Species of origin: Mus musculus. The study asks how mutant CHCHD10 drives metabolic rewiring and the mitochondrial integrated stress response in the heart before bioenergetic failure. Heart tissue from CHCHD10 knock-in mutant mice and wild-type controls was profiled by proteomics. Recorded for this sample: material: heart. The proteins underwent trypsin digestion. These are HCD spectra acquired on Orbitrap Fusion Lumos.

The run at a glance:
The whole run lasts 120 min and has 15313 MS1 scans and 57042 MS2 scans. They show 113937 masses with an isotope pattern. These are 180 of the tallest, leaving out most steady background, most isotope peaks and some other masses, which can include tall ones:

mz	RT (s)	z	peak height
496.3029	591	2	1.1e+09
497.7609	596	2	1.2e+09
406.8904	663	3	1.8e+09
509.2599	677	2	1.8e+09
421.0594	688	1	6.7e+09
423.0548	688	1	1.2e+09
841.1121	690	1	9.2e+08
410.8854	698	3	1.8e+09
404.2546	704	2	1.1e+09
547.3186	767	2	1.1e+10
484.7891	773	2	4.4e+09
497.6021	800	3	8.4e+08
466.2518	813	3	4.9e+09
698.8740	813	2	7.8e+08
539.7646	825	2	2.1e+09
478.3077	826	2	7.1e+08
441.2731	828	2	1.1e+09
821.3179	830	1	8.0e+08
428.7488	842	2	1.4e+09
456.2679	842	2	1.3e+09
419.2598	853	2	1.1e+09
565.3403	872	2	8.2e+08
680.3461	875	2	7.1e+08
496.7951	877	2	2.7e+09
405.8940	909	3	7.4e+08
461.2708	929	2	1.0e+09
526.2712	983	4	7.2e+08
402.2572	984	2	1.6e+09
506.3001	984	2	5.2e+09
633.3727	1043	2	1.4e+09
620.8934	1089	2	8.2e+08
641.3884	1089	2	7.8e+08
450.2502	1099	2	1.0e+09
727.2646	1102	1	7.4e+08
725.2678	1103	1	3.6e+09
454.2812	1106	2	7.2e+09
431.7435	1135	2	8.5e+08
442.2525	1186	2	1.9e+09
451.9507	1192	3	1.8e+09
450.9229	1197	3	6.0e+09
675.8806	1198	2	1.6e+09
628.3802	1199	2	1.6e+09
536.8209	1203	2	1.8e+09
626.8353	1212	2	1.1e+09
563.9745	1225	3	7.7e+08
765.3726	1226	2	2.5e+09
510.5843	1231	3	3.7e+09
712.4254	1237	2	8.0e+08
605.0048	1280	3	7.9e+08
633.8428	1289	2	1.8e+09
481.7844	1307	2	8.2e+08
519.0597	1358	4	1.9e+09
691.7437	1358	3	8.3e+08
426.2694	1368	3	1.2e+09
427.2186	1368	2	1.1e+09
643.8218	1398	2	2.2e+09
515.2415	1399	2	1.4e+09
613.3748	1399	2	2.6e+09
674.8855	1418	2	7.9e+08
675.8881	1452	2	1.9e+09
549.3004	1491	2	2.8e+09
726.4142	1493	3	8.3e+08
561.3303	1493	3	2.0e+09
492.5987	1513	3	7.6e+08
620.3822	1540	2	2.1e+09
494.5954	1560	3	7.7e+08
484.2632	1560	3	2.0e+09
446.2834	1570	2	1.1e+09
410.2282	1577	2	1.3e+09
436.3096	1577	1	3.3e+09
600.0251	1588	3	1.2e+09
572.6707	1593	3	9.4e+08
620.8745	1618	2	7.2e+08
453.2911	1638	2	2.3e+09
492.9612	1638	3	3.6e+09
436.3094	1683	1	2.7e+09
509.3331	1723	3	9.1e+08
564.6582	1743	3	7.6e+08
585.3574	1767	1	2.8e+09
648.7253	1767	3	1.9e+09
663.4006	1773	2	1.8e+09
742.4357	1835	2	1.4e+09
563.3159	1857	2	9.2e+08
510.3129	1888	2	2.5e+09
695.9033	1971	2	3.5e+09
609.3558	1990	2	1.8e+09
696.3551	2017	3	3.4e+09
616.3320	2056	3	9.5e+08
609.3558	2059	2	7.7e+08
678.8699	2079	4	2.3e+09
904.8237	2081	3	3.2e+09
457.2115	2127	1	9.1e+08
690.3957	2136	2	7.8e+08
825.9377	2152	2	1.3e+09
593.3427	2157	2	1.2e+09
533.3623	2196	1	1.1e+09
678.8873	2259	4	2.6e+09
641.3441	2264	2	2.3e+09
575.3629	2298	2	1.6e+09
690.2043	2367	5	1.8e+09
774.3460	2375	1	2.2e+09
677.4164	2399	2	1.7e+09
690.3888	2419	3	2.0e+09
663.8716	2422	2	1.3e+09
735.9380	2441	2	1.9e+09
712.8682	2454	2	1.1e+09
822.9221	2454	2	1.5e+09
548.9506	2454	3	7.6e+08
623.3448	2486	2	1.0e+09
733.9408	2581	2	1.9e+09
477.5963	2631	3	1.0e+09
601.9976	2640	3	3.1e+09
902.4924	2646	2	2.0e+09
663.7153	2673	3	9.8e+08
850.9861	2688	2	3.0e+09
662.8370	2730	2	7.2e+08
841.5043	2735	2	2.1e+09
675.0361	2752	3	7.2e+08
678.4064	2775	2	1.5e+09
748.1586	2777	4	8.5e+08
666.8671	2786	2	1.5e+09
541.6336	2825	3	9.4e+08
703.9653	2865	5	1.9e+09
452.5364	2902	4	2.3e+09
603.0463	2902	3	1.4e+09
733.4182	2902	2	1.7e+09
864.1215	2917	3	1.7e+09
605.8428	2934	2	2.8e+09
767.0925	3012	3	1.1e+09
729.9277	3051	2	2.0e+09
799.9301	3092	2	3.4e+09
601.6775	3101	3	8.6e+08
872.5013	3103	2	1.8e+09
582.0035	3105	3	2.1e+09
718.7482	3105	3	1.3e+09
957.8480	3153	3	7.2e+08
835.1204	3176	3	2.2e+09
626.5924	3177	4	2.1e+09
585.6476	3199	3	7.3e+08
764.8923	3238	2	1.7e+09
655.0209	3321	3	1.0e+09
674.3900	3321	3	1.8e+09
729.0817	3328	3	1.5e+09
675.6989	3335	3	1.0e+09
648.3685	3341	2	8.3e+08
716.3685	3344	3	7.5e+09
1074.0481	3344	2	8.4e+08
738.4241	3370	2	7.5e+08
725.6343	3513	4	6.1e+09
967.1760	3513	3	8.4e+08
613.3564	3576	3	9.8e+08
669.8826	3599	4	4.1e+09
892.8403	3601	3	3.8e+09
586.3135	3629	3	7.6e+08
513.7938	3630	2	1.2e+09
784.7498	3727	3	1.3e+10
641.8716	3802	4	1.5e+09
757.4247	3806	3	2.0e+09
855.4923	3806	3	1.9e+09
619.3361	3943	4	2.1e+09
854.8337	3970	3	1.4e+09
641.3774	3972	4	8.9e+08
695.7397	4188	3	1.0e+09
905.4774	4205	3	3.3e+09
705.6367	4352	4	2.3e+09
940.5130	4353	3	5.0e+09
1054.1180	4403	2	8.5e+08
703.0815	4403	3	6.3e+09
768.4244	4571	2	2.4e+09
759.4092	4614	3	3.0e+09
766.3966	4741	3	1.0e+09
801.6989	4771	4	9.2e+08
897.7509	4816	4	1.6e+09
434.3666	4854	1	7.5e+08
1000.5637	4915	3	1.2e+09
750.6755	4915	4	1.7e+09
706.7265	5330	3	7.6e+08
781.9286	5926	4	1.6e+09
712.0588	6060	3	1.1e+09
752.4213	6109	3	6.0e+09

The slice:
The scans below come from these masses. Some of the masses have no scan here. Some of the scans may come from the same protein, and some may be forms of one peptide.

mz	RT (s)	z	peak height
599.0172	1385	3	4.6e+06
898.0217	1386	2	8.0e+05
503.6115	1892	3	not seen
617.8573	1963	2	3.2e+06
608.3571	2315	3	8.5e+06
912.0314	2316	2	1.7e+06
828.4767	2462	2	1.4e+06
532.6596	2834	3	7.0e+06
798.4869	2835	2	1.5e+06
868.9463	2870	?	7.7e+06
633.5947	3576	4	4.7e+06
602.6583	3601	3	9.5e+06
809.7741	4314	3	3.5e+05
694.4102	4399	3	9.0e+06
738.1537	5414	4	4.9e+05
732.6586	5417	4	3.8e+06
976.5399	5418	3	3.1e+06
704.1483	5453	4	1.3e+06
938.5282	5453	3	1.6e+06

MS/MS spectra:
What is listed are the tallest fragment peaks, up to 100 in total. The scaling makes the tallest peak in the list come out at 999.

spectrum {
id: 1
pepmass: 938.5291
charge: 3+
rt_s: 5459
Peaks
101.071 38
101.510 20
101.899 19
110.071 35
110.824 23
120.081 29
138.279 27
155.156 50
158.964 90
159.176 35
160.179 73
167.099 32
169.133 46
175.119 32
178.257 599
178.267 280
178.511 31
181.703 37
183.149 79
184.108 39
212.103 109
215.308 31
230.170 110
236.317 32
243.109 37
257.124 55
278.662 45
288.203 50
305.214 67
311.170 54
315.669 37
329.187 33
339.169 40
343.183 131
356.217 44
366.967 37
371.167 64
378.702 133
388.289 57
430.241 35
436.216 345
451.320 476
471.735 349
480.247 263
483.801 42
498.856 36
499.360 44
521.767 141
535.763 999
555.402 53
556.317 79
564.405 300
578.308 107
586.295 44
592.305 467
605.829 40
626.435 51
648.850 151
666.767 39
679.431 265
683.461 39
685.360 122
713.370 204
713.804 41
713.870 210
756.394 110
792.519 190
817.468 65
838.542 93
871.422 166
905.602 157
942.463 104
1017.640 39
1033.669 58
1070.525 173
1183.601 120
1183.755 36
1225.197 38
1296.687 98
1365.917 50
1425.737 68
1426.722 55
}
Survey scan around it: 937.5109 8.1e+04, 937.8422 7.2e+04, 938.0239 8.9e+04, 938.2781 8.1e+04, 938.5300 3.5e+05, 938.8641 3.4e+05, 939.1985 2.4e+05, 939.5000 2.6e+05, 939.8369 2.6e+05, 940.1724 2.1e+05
Ion assignments: immonium Q 101.071 | immonium H 110.071 | internal-NQ 243.109 | internal-QQ 257.124 | b3++ 278.662 | tag ion 305.214 | b4++ 343.183 | internal-ILE 356.217 | internal-NQQ 371.167 | b5++ 378.702 | b6++ 436.216 | y1 451.320 | b7++ 471.735 | b8++ 535.763 | b3 556.317 | y2 564.405 | b9++ 592.305 | b10++ 648.850 | y3 679.431 | b4 685.360 | b11++ 713.370 | b11++ isotope 713.870 | b5 756.394 | y4 792.519 | b6 871.422 | y5 905.602 | b7 942.463 | y6 1033.669 | b8 1070.525 | b9 1183.601 | b10 1296.687 | b11 1425.737
Proposed sequence: [TMTpro]-GGHEADAQILELNQQLLDLK[TMTpro] (very strong, 99%)
Source protein: Microtubule-associated protein RP/EB family member 3 (Mapre3, Q6PER3)

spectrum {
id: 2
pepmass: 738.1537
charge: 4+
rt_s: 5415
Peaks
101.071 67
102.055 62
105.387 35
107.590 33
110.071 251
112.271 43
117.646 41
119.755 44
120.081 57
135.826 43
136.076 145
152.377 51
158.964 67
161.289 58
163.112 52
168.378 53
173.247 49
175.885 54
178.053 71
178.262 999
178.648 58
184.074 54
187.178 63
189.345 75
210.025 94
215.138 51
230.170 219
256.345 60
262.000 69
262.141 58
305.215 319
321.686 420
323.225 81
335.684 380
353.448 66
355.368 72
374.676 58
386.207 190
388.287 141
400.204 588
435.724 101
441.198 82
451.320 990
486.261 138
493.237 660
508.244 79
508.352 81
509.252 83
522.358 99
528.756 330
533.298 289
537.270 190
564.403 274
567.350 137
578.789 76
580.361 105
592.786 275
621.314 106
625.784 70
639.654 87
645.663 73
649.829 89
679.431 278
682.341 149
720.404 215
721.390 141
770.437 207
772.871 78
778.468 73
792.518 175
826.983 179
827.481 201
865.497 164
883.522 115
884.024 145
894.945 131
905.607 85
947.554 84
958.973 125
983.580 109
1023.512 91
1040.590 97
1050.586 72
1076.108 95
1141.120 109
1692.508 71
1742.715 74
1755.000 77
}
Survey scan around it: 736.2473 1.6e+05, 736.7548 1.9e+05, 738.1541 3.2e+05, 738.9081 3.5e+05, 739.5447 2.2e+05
Compared with scan 1, the neutral mass is about 136.02 Da heavier. The peaks in common include scan 1's y1, y2, y3, y4 and y5.
Ion assignments: immonium Q 101.071 | immonium E 102.055 | immonium H 110.071 | tag ion 305.215 | b4++ 335.684 | b5++ 400.204 | b6++ 435.724 | y1 451.320 | b7++ 493.237 | b8++ 528.756 | b3 533.298 | y2 564.403 | b9++ 592.786 | y3 679.431 | y10++ 770.437 | b12-NH3++ 772.871 | y4 792.518 | y11++ 826.983 | y11++ isotope 827.481 | y12++ 883.522 | y12++ isotope 884.024 | b14++ 894.945 | y5 905.607 | y13++ 947.554 | b15++ 958.973 | y15++ 1040.590 | y16++ 1076.108
Proposed sequence: [TMTpro]-NGGHEADAQILELNQQLLDLK[TMTpro] with a sodium ion in place of a proton (+21.982 Da); the site is not settled (strong, 90%)
Source protein: Microtubule-associated protein RP/EB family member 3 (Mapre3, Q6PER3)

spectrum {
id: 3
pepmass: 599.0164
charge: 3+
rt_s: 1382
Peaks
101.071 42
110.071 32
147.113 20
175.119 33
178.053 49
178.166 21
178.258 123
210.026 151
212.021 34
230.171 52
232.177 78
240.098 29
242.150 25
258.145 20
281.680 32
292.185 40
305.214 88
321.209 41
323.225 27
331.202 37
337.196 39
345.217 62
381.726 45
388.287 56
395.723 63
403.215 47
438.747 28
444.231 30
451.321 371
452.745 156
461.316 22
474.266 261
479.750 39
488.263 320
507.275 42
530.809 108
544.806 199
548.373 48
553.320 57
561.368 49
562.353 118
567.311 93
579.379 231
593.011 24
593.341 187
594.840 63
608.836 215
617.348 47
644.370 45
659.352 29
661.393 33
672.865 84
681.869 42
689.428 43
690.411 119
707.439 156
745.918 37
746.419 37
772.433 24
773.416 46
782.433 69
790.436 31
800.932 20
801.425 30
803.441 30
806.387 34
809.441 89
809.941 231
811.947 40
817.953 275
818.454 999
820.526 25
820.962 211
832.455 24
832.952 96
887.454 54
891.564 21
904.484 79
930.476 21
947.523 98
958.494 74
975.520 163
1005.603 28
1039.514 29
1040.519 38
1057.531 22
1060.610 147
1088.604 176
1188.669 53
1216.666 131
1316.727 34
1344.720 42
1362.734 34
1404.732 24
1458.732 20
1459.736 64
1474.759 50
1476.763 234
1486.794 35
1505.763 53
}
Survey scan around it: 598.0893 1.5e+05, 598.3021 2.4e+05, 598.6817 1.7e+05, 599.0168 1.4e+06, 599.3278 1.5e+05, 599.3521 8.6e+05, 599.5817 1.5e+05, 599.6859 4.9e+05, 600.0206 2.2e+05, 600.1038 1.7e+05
Ion assignments: immonium Q 101.071 | y2-NH3++ 281.680 | tag ion 305.214 | b3++ 331.202 | b4++ 395.723 | b5-NH3++ 444.231 | y1 451.321 | b5++ 452.745 | b1 461.316 | b6-NH3++ 479.750 | b6++ 488.263 | b7++ 544.806 | y2-H2O 561.368 | y2-NH3 562.353 | y2 579.379 | precursor-H2O+++ 593.011 | precursor-NH3+++ 593.341 | b8++ 608.836 | b3-NH3 644.370 | y9-NH3++ 659.352 | b3 661.393 | b9++ 672.865 | y3-H2O 689.428 | y3-NH3 690.411 | y3 707.439 | b4-H2O 772.433 | b4-NH3 773.416 | b4 790.436 | y4 820.526 | b5-NH3 887.454 | y5 891.564 | b5 904.484 | a6 947.523 | b6-NH3 958.494 | b6 975.520 | y6 1005.603 | a7 1060.610 | b7 1088.604 | a8 1188.669 | b8 1216.666 | y9-H2O 1316.727 | b9 1344.720
Proposed sequence: [TMTpro]-RAEENALQQK[TMTpro] (very strong, 99%)
Source protein: Desmoplakin (Dsp, E9Q557)

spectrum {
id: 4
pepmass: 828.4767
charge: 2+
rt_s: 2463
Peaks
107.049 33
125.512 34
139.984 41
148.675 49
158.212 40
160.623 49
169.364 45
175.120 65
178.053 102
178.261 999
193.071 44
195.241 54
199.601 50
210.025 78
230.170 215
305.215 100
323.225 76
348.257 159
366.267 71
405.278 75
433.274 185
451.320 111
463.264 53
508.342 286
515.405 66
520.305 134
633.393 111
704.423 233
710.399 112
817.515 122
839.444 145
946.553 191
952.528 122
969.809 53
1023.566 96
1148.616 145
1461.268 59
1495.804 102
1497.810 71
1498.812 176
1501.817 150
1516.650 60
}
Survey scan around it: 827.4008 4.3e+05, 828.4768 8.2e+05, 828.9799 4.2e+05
Ion assignments: tag ion 305.215 | a1 405.278 | b1 433.274 | y1 451.320 | y2 508.342 | b2 520.305 | b3 633.393 | b4 704.423 | y4 710.399 | b5 817.515 | y5 839.444 | b6 946.553 | y6 952.528 | y7 1023.566 | b8 1148.616
Proposed sequence: [TMTpro]-QSLAIESDGK[TMTpro] (very strong, 99%)
Source protein: Phosphatidylcholine transfer protein (Pctp, P53808)

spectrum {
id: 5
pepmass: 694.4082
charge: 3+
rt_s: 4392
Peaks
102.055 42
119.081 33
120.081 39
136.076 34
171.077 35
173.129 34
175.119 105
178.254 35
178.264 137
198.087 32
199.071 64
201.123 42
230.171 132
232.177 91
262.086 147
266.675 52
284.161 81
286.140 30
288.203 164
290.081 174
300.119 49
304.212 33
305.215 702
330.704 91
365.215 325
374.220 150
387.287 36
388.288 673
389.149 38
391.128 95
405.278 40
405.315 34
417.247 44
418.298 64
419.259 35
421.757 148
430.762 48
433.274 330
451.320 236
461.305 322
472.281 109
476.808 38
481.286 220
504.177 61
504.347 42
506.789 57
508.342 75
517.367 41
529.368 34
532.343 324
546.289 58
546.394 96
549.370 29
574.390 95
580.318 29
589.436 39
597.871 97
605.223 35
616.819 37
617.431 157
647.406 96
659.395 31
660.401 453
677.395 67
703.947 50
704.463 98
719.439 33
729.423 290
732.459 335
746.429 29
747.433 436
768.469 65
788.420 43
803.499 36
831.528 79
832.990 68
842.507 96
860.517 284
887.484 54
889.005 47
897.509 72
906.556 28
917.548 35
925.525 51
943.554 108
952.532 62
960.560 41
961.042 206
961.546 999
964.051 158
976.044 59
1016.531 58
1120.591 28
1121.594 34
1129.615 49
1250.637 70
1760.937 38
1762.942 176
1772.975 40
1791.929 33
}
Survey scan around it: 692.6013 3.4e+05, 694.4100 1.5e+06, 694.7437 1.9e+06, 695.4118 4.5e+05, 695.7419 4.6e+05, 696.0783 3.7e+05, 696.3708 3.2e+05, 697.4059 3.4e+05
Ion assignments: immonium E 102.055 | y1 175.119 | y2 288.203 | tag ion 305.215 | y3 417.247 | b1 419.259 | b3++ 476.808 | y4 546.289 | b5++ 597.871 | b6++ 647.406 | b7++ 703.947 | b8++ 768.469 | y6 788.420 | b9++ 832.990 | y7 887.484 | b10-NH3++ 889.005 | b10++ 897.509 | y8 1016.531 | y9 1129.615
Proposed sequence: [TMTpro]-NTK[TMTpro]IEVLEEELR (strong, 90%)
Source protein: Desmoplakin (Dsp, E9Q557)

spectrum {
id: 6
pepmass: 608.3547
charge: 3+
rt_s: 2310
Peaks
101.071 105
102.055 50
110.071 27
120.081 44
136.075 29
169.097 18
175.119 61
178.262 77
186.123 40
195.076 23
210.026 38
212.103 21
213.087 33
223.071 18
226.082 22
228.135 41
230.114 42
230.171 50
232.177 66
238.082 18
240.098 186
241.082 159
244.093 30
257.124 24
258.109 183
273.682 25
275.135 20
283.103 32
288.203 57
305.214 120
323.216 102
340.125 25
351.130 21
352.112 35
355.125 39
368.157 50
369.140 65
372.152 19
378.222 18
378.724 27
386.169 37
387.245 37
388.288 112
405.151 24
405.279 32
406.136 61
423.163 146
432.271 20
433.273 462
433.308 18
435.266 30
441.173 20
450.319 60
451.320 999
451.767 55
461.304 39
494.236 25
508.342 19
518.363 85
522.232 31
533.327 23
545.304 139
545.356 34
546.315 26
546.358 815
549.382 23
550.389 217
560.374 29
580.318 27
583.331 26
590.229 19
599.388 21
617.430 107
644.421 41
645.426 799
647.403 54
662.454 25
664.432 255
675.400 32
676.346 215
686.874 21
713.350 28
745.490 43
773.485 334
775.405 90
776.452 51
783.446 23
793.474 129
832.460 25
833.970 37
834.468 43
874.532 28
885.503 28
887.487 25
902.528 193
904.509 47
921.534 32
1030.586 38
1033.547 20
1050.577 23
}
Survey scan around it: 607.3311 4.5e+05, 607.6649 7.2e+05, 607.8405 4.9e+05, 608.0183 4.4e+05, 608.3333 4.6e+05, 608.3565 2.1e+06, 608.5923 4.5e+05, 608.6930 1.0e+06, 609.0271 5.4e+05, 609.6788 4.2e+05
Ion assignments: immonium Q 101.071 | immonium E 102.055 | internal-EN-H2O 226.082 | internal-VQ 228.135 | internal-QE-CO 230.114 | internal-QE-H2O 240.098 | internal-EN 244.093 | internal-QE 258.109 | tag ion 305.214 | internal-QEQ-H2O 368.157 | internal-QEN 372.152 | internal-QEQ 386.169 | a1 405.279 | b1 433.273 | y1-H2O 433.308 | y1 451.320 | a2 518.363 | b2 546.358 | y2 550.389 | a3 617.430 | b3 645.426 | y3-NH3 647.403 | y3 664.432 | a4 745.490 | b4 773.485 | y4-NH3 776.452 | y4 793.474 | a5 874.532 | b5-NH3 885.503 | b5 902.528 | y5-NH3 904.509 | y5 921.534 | b6 1030.586 | y6-NH3 1033.547 | y6 1050.577
Proposed sequence: [TMTpro]-QLVQEQENVK[TMTpro] (very strong, 99%)
Source protein: Desmoplakin (Dsp, E9Q557)

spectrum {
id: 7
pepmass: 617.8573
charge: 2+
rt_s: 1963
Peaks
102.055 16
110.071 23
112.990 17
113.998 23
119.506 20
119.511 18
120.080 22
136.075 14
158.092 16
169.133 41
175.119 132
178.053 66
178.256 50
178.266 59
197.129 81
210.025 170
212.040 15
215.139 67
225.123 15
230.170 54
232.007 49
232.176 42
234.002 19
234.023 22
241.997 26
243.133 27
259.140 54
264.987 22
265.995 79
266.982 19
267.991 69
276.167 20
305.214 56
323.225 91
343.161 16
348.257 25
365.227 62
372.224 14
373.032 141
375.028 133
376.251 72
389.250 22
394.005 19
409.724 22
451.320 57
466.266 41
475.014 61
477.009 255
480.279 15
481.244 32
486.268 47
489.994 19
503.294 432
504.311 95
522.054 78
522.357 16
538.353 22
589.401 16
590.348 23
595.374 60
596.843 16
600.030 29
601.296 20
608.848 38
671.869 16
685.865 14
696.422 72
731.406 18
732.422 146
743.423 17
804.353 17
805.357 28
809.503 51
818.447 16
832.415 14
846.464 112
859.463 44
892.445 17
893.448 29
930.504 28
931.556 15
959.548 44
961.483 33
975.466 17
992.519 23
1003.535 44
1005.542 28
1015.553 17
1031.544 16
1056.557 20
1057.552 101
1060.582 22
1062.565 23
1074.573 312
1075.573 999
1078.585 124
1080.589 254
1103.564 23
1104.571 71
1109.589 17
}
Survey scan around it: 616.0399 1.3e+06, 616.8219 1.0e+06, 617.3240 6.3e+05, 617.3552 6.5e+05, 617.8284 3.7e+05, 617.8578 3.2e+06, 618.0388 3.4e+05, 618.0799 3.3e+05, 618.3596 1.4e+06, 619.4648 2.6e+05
Ion assignments: y1-NH3 158.092 | y1 175.119 | y2-NH3 259.140 | y2 276.167 | tag ion 305.214 | internal-IDN 343.161 | a1 348.257 | y3-NH3 372.224 | b1 376.251 | y3 389.250 | y4-NH3 486.268 | y4 503.294 | b2 504.311 | a3 589.401 | y5-NH3 601.296 | precursor-H2O++ 608.848 | y6 731.406 | b4 732.422 | b5 846.464 | y7 859.463 | a6 931.556 | b6 959.548
Proposed sequence: [TMTpro]-AQIDNLTR (very strong, 99%)
Source protein: Desmoplakin (Dsp, E9Q557)

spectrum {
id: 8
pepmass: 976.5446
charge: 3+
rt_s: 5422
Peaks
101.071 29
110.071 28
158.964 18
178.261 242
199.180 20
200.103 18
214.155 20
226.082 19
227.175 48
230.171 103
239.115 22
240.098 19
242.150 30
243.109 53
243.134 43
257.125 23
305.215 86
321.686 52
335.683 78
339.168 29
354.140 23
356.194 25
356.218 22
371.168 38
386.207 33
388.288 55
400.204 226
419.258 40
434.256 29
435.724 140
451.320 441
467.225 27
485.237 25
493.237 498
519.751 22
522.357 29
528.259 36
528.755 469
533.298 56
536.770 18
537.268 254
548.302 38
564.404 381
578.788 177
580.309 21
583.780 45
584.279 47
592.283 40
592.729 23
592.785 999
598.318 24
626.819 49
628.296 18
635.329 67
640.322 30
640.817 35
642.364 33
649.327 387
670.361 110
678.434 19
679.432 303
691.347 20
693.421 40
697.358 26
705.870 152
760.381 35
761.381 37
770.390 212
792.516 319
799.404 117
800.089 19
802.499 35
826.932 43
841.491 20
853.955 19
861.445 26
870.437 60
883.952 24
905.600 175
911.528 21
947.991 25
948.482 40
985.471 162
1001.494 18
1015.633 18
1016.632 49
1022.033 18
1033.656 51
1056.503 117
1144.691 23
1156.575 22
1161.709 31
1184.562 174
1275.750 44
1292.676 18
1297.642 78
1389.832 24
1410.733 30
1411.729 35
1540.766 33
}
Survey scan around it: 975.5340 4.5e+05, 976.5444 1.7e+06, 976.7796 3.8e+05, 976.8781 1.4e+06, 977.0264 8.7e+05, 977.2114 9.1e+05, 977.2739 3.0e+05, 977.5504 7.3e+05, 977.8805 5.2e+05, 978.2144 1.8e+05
Against scan 2, this peptide measures about 21.97 Da lighter. Shared peaks include that scan's b7++, b8++, b9++, y1, y2, y3, y4 and y5. Moved by the same mass, divided by the ion's charge: that scan's b14++ to 883.952, b15++ to 947.991.
Ion assignments: immonium Q 101.071 | immonium H 110.071 | internal-IL-CO 199.180 | internal-AQ 200.103 | internal-QI-CO 214.155 | internal-IL 227.175 | internal-QI 242.150 | internal-NQ 243.109 | internal-LE 243.134 | internal-QQ 257.125 | tag ion 305.215 | b4++ 335.683 | internal-LNQ 356.194 | internal-ILE 356.218 | internal-NQQ 371.168 | b5++ 400.204 | b1 419.258 | b6++ 435.724 | y1 451.320 | internal-ELNQ 485.237 | b7++ 493.237 | b8-H2O++ 519.751 | b8++ 528.755 | b3 533.298 | y2 564.404 | b9-H2O++ 583.780 | b9-H2O++ isotope 584.279 | b9++ 592.785 | b10-H2O++ 640.322 | b10-NH3++ 640.817 | a4 642.364 | b10++ 649.327 | b4 670.361 | y3 679.432 | b11-NH3++ 697.358 | b11++ 705.870 | b12-H2O++ 761.381 | b12++ 770.390 | y4 792.516 | b5 799.404 | b13++ 826.932 | b6 870.437 | b14++ 883.952 | y5 905.600 | b15++ 947.991 | b7 985.471 | y6-NH3 1016.632 | y6 1033.656 | b8 1056.503 | y7-NH3 1144.691 | y7 1161.709 | b9 1184.562 | y8 1275.750 | b10 1297.642 | b11 1410.733 | b11 isotope 1411.729
Proposed sequence: [TMTpro]-NGGHEADAQILELNQQLLDLK[TMTpro] (very strong, 99%)
Source protein: Microtubule-associated protein RP/EB family member 3 (Mapre3, Q6PER3)

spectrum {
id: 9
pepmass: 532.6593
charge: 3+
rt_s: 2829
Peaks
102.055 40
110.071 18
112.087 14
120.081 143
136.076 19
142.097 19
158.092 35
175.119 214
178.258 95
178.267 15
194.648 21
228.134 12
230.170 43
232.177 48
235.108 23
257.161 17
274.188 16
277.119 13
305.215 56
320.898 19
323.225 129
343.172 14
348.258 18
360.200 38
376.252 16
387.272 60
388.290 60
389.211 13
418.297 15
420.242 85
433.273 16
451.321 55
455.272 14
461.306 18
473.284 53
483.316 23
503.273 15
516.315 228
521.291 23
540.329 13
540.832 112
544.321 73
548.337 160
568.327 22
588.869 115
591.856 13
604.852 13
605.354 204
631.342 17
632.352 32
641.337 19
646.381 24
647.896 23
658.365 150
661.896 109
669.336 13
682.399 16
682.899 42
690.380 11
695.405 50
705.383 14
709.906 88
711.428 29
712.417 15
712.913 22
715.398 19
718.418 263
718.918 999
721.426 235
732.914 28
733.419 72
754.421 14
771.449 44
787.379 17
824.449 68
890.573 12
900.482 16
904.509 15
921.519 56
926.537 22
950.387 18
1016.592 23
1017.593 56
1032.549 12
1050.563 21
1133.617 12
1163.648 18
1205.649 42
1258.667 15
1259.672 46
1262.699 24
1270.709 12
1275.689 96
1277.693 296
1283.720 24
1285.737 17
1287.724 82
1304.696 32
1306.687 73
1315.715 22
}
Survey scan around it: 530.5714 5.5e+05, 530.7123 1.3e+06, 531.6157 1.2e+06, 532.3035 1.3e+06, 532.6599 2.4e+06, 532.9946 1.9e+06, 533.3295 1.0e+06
Ion assignments: immonium E 102.055 | immonium R-NH3 112.087 | y1-NH3 158.092 | y1 175.119 | y2-NH3 257.161 | y2 274.188 | tag ion 305.215 | y3 387.272 | b1 420.242 | b3++ 483.316 | y4 516.315 | b4++ 540.832 | y7++ 588.869 | b5++ 605.354 | y5 631.342 | b6++ 661.896 | b7++ 711.428
Proposed sequence: [TMTpro]-DLK[TMTpro]DEIVR (very strong, 99%)
Source protein: Desmoplakin (Dsp, E9Q557)

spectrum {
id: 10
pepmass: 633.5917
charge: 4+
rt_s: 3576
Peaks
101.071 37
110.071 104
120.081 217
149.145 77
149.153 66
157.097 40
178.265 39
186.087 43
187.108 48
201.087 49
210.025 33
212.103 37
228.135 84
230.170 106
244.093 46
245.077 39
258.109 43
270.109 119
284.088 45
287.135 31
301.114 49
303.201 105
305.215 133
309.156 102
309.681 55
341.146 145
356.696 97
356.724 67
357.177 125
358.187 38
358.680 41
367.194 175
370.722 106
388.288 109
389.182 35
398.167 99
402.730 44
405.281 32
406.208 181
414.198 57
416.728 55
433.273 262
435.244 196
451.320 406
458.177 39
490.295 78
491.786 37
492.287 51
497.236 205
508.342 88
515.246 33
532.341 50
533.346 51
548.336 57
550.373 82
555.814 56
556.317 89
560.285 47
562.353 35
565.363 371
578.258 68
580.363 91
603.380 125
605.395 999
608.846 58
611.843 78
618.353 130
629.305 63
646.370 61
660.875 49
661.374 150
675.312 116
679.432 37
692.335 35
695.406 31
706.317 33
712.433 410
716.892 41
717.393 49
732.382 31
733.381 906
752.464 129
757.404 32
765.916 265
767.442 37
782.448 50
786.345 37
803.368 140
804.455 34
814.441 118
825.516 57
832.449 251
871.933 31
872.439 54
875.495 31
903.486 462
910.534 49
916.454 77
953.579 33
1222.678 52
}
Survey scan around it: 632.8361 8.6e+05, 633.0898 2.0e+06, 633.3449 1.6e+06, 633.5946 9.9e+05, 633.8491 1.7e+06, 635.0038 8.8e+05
Ion assignments: immonium Q 101.071 | immonium F 120.081 | internal-GQ 186.087 | internal-PN 212.103 | internal-QD 244.093 | internal-PGD 270.109 | internal-GQD 301.114 | tag ion 305.215 | internal-PPN 309.156 | y3++ 356.724 | internal-DQI 357.177 | internal-PGDQ 398.167 | a1 405.281 | internal-PPPN 406.208 | internal-QDVA 414.198 | b1 433.273 | y1 451.320 | b2 490.295 | y2-NH3 548.336 | internal-PPPNPG 560.285 | y2 565.363 | internal-PPNPGD 578.258 | y8++ 611.843 | b3 618.353 | y3-NH3 695.406 | y3 712.433 | y10++ 717.393 | b4 733.381 | y11-NH3++ 757.404 | y11++ 765.916 | a5 804.455 | y12++ 814.441 | y4 825.516 | b5 832.449 | a6 875.495 | b6 903.486 | y5 953.579 | y8 1222.678
Proposed sequence: [TMTpro]-QGQDVAPPPNPGDQIFNK[TMTpro] selected as M+1 (weak, 45%) / [TMTpro]-QGQDVAPPPN[Deamidated]PGDQIFNK[TMTpro] (weak, 45%)
The extra dalton could be deamidation or an isotope peak.
Source protein: Microtubule-associated protein RP/EB family member 3 (Mapre3, Q6PER3)

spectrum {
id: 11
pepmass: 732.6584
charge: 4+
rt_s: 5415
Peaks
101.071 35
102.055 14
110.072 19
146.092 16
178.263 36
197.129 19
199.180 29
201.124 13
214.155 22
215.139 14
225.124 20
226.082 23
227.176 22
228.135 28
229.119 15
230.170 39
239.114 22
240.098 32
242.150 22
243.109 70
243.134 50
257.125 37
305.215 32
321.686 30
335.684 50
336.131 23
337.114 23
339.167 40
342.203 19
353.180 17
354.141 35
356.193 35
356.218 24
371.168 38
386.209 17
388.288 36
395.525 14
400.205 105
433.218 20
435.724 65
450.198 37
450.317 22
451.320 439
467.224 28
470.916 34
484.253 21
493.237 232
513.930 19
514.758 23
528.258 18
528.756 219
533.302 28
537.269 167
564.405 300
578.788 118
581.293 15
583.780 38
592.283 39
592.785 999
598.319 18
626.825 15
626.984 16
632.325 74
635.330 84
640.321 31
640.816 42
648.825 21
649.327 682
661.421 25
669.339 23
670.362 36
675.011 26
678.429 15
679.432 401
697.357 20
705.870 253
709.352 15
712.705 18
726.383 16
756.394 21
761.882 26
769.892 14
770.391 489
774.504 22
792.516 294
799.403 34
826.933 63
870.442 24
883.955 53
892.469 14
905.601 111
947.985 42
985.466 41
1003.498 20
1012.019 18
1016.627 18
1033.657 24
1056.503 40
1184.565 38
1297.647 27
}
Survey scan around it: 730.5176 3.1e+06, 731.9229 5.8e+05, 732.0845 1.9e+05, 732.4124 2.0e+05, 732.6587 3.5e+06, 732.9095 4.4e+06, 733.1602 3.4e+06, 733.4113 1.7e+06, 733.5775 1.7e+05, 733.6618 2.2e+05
The same neutral mass as scan 8, at another charge and at about the same time. Shared peaks include that scan's b14++, b15++, y1, y2, y3, y4, y5 and y6.
Ion assignments: immonium Q 101.071 | immonium E 102.055 | immonium H 110.072 | internal-IL-CO 199.180 | internal-LD-CO 201.124 | internal-QI-CO 214.155 | internal-LE-CO 215.139 | internal-LE-H2O 225.124 | internal-IL 227.176 | internal-LN 228.135 | internal-LD 229.119 | internal-QI 242.150 | internal-NQ 243.109 | internal-LE 243.134 | internal-QQ 257.125 | tag ion 305.215 | b4++ 335.684 | internal-LLD 342.203 | internal-LNQ 356.193 | internal-ILE 356.218 | internal-NQQ 371.168 | b5++ 400.205 | b6++ 435.724 | y1 451.320 | internal-LNQQ 484.253 | b7++ 493.237 | b8++ 528.756 | b3 533.302 | y2 564.405 | b9-H2O++ 583.780 | b9++ 592.785 | b10-H2O++ 640.321 | b10-NH3++ 640.816 | b10++ 649.327 | y3-H2O 661.421 | b4 670.362 | y3 679.432 | b11-NH3++ 697.357 | b11++ 705.870 | b12-NH3++ 761.882 | b12++ 770.391 | y4-H2O 774.504 | y4 792.516 | b5 799.403 | b13++ 826.933 | b6 870.442 | b14++ 883.955 | y5 905.601 | b15++ 947.985 | b7 985.466 | b16-NH3++ 1003.498 | b16++ 1012.019 | y6-NH3 1016.627 | y6 1033.657 | b8 1056.503 | b9 1184.565 | b10 1297.647
Proposed sequence: [TMTpro]-NGGHEADAQILELNQQLLDLK[TMTpro] (very strong, 99%)
Source protein: Microtubule-associated protein RP/EB family member 3 (Mapre3, Q6PER3)

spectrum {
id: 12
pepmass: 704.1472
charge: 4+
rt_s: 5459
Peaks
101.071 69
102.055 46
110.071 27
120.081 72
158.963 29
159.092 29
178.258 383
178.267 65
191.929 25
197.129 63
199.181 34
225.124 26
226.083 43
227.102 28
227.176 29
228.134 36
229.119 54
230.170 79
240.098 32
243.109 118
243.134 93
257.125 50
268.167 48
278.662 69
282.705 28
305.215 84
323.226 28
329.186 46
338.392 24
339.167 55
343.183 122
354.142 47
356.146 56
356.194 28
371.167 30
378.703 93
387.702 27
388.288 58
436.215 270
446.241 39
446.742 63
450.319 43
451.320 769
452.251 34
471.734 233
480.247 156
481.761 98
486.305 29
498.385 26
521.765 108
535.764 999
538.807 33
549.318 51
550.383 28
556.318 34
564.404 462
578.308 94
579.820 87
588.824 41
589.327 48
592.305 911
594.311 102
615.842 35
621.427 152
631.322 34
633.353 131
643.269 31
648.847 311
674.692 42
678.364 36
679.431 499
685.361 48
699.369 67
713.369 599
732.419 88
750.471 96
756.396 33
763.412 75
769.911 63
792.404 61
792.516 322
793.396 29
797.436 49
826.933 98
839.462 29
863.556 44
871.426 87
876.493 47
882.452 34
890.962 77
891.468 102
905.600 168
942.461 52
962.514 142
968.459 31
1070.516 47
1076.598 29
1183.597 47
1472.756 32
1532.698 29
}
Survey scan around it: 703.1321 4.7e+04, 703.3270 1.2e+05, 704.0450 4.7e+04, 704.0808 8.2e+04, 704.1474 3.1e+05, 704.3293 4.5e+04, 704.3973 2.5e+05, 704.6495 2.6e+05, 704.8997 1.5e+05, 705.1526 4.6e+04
Same neutral mass as scan 1, at another charge and at about the same time. Recurring here: scan 1's b9++, b10++, b11++, y1, y2, y3, y4 and y5.
Ion assignments: immonium Q 101.071 | immonium E 102.055 | immonium H 110.071 | internal-IL-CO 199.181 | internal-LE-H2O 225.124 | internal-IL 227.176 | internal-LN 228.134 | internal-LD 229.119 | internal-NQ 243.109 | internal-LE 243.134 | internal-QQ 257.125 | b3++ 278.662 | y2++ 282.705 | tag ion 305.215 | b4++ 343.183 | internal-LNQ 356.194 | internal-NQQ 371.167 | b5++ 378.703 | b6++ 436.215 | y1 451.320 | b7++ 471.734 | b8++ 535.764 | b3 556.318 | y2 564.404 | b9++ 592.305 | b10++ 648.847 | y3 679.431 | b4 685.361 | b11++ 713.369 | b5 756.396 | b12++ 769.911 | y4 792.516 | b13++ 826.933 | b6 871.426 | b14-NH3++ 882.452 | b14++ 890.962 | b14++ isotope 891.468 | y5 905.600 | b7 942.461 | b8 1070.516 | b9 1183.597
Proposed sequence: [TMTpro]-GGHEADAQILELNQQLLDLK[TMTpro] (very strong, 99%)
Source protein: Microtubule-associated protein RP/EB family member 3 (Mapre3, Q6PER3)

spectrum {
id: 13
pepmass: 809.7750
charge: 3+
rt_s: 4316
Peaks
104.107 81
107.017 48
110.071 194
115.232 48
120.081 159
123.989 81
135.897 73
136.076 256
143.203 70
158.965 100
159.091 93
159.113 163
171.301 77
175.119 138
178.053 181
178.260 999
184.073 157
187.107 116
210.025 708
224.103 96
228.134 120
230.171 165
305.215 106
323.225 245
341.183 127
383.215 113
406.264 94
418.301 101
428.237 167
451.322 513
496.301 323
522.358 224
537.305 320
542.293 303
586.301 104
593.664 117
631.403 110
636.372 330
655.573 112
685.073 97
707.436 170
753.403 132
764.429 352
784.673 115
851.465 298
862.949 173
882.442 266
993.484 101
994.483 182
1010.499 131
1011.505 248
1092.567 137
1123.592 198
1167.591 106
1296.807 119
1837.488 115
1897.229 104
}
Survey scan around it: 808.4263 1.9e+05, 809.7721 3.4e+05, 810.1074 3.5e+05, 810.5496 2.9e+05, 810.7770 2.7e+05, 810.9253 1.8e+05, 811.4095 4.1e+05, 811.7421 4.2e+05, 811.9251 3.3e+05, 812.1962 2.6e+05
Ion assignments: immonium H 110.071 | y1 175.119 | tag ion 305.215 | internal-PSGV 341.183 | y3 383.215 | b1 406.264 | y4 496.301 | b2 537.305 | b3 636.372 | y7 753.403 | b4 764.429 | b5 851.465 | y8 882.442 | y9-NH3 993.484 | y9 1010.499 | b8 1092.567 | y10 1123.592
Proposed sequence: [TMTpro]-TMVQSPSGVILQEAADIHAR (very strong, 99%)
Source protein: Desmoplakin (Dsp, E9Q557)

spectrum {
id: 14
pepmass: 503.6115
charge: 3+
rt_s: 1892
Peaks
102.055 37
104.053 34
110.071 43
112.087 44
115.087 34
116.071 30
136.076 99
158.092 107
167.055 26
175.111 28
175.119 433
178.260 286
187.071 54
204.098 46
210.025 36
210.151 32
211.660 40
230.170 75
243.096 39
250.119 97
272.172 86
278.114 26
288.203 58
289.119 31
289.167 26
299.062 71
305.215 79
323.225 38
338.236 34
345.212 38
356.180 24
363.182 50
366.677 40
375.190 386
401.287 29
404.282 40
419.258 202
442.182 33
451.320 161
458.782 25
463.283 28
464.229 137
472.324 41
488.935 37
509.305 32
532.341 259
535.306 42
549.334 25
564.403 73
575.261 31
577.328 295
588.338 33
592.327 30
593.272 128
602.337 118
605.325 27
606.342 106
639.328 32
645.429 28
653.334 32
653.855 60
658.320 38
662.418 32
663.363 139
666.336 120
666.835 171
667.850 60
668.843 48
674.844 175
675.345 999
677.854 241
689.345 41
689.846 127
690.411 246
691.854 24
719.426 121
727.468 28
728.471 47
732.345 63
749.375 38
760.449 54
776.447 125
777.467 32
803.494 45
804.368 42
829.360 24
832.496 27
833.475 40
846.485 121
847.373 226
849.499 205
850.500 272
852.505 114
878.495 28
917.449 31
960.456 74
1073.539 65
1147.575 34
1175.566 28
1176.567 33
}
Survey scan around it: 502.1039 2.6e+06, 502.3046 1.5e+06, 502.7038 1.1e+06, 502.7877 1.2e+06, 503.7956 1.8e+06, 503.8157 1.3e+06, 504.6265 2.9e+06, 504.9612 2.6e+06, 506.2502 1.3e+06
Ion assignments: immonium E 102.055 | immonium M 104.053 | immonium R-NH3 112.087 | y1-NH3 158.092 | y1 175.119 | tag ion 305.215 | y3 363.182 | y6-NH3++ 366.677 | y6++ 375.190 | b1 419.258 | b5++ 458.782 | y4 464.229 | b2 532.341 | y5-H2O 575.261 | y5 593.272 | b8++ 602.337 | b3 645.429 | y6-NH3 732.345 | y6 749.375 | b4 760.449 | y7-NH3 847.373 | y8-NH3 960.456 | y9-NH3 1073.539
Proposed sequence: [TMTpro]-NLIDRETGMR (very strong, 99%)
Source protein: Desmoplakin (Dsp, E9Q557)

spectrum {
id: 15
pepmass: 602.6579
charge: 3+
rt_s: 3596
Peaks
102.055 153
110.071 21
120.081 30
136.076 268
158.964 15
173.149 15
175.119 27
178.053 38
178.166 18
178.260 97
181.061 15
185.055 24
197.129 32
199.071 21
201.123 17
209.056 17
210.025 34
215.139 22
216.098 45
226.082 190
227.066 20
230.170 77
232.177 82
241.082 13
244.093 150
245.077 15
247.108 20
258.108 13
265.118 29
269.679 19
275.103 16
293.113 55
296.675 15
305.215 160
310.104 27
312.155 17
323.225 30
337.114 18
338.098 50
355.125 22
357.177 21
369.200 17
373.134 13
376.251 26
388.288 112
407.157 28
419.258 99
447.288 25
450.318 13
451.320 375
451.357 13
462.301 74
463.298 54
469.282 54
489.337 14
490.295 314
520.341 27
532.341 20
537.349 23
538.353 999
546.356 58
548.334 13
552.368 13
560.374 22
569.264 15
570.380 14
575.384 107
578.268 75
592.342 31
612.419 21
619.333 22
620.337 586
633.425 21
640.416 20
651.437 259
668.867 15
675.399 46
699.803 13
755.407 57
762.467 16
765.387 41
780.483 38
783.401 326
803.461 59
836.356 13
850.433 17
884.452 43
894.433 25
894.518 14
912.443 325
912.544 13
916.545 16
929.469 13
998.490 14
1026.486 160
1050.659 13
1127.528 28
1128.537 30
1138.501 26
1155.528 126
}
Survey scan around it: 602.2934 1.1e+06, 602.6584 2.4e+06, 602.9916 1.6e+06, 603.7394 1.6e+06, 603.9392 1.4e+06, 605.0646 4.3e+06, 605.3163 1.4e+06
Ion assignments: immonium E 102.055 | immonium Y 136.076 | internal-LS 201.123 | internal-EN-CO 216.098 | internal-EN-H2O 226.082 | internal-EN 244.093 | internal-EY-CO 265.118 | y2++ 269.679 | internal-EY-H2O 275.103 | internal-EY 293.113 | tag ion 305.215 | internal-ENE-H2O 355.125 | internal-NEL 357.177 | internal-ENE 373.134 | internal-YEN 407.157 | y1 451.320 | a1 463.298 | y2-H2O 520.341 | y2 538.353 | a2 592.342 | b2 620.337 | y3-H2O 633.425 | y3 651.437 | a3 755.407 | y4-H2O 762.467 | b3-H2O 765.387 | y4 780.483 | b3 783.401 | a4 884.452 | b4-H2O 894.433 | y5 894.518 | b4 912.443 | a5 998.490 | b5 1026.486 | a6 1127.528 | a6 isotope 1128.537 | b6-NH3 1138.501 | b6 1155.528
Proposed sequence: [TMTpro]-WEYENELSK[TMTpro] (very strong, 99%)
Source protein: Desmoplakin (Dsp, E9Q557)

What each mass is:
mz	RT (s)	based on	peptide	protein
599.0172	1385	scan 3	[TMTpro]-RAEENALQQK[TMTpro]	Dsp
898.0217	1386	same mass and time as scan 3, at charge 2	[TMTpro]-RAEENALQQK[TMTpro]	Dsp
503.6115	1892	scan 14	[TMTpro]-NLIDRETGMR	Dsp
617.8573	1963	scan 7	[TMTpro]-AQIDNLTR	Dsp
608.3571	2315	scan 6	[TMTpro]-QLVQEQENVK[TMTpro]	Dsp
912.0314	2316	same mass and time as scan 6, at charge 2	[TMTpro]-QLVQEQENVK[TMTpro]	Dsp
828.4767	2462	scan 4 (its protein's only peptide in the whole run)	[TMTpro]-QSLAIESDGK[TMTpro]	Pctp (rests on one peptide)
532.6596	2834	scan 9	[TMTpro]-DLK[TMTpro]DEIVR	Dsp
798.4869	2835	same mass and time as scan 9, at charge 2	[TMTpro]-DLK[TMTpro]DEIVR	Dsp
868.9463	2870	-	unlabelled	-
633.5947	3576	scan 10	[TMTpro]-QGQDVAPPPNPGDQIFNK[TMTpro] selected as M+1 (uncertain)	Mapre3
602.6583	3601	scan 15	[TMTpro]-WEYENELSK[TMTpro]	Dsp
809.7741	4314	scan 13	[TMTpro]-TMVQSPSGVILQEAADIHAR	Dsp
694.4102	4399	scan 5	[TMTpro]-NTK[TMTpro]IEVLEEELR	Dsp
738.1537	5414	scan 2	[TMTpro]-NGGHEADAQILELNQQLLDLK[TMTpro], carrying a sodium ion in place of a proton (+21.982 Da) at an undetermined site	Mapre3
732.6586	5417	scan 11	[TMTpro]-NGGHEADAQILELNQQLLDLK[TMTpro]	Mapre3
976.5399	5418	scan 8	[TMTpro]-NGGHEADAQILELNQQLLDLK[TMTpro]	Mapre3
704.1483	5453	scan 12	[TMTpro]-GGHEADAQILELNQQLLDLK[TMTpro]	Mapre3
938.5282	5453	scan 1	[TMTpro]-GGHEADAQILELNQQLLDLK[TMTpro]	Mapre3

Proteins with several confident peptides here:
- Scans 1, 2, 8, 10, 11 and 12: 3 peptides of Microtubule-associated protein RP/EB family member 3 (Mapre3, Q6PER3). These scans cover residues 131-148 and 193-213 of its 281 residues.
- Scans 3, 5, 6, 7, 9, 13, 14 and 15: 8 peptides of Desmoplakin (Dsp, E9Q557). These scans cover residues 995-1014, 1043-1054, 1260-1267, 1281-1290, 1354-1362, 1405-1412, 1679-1688 and 2126-2135 of its 2883 residues.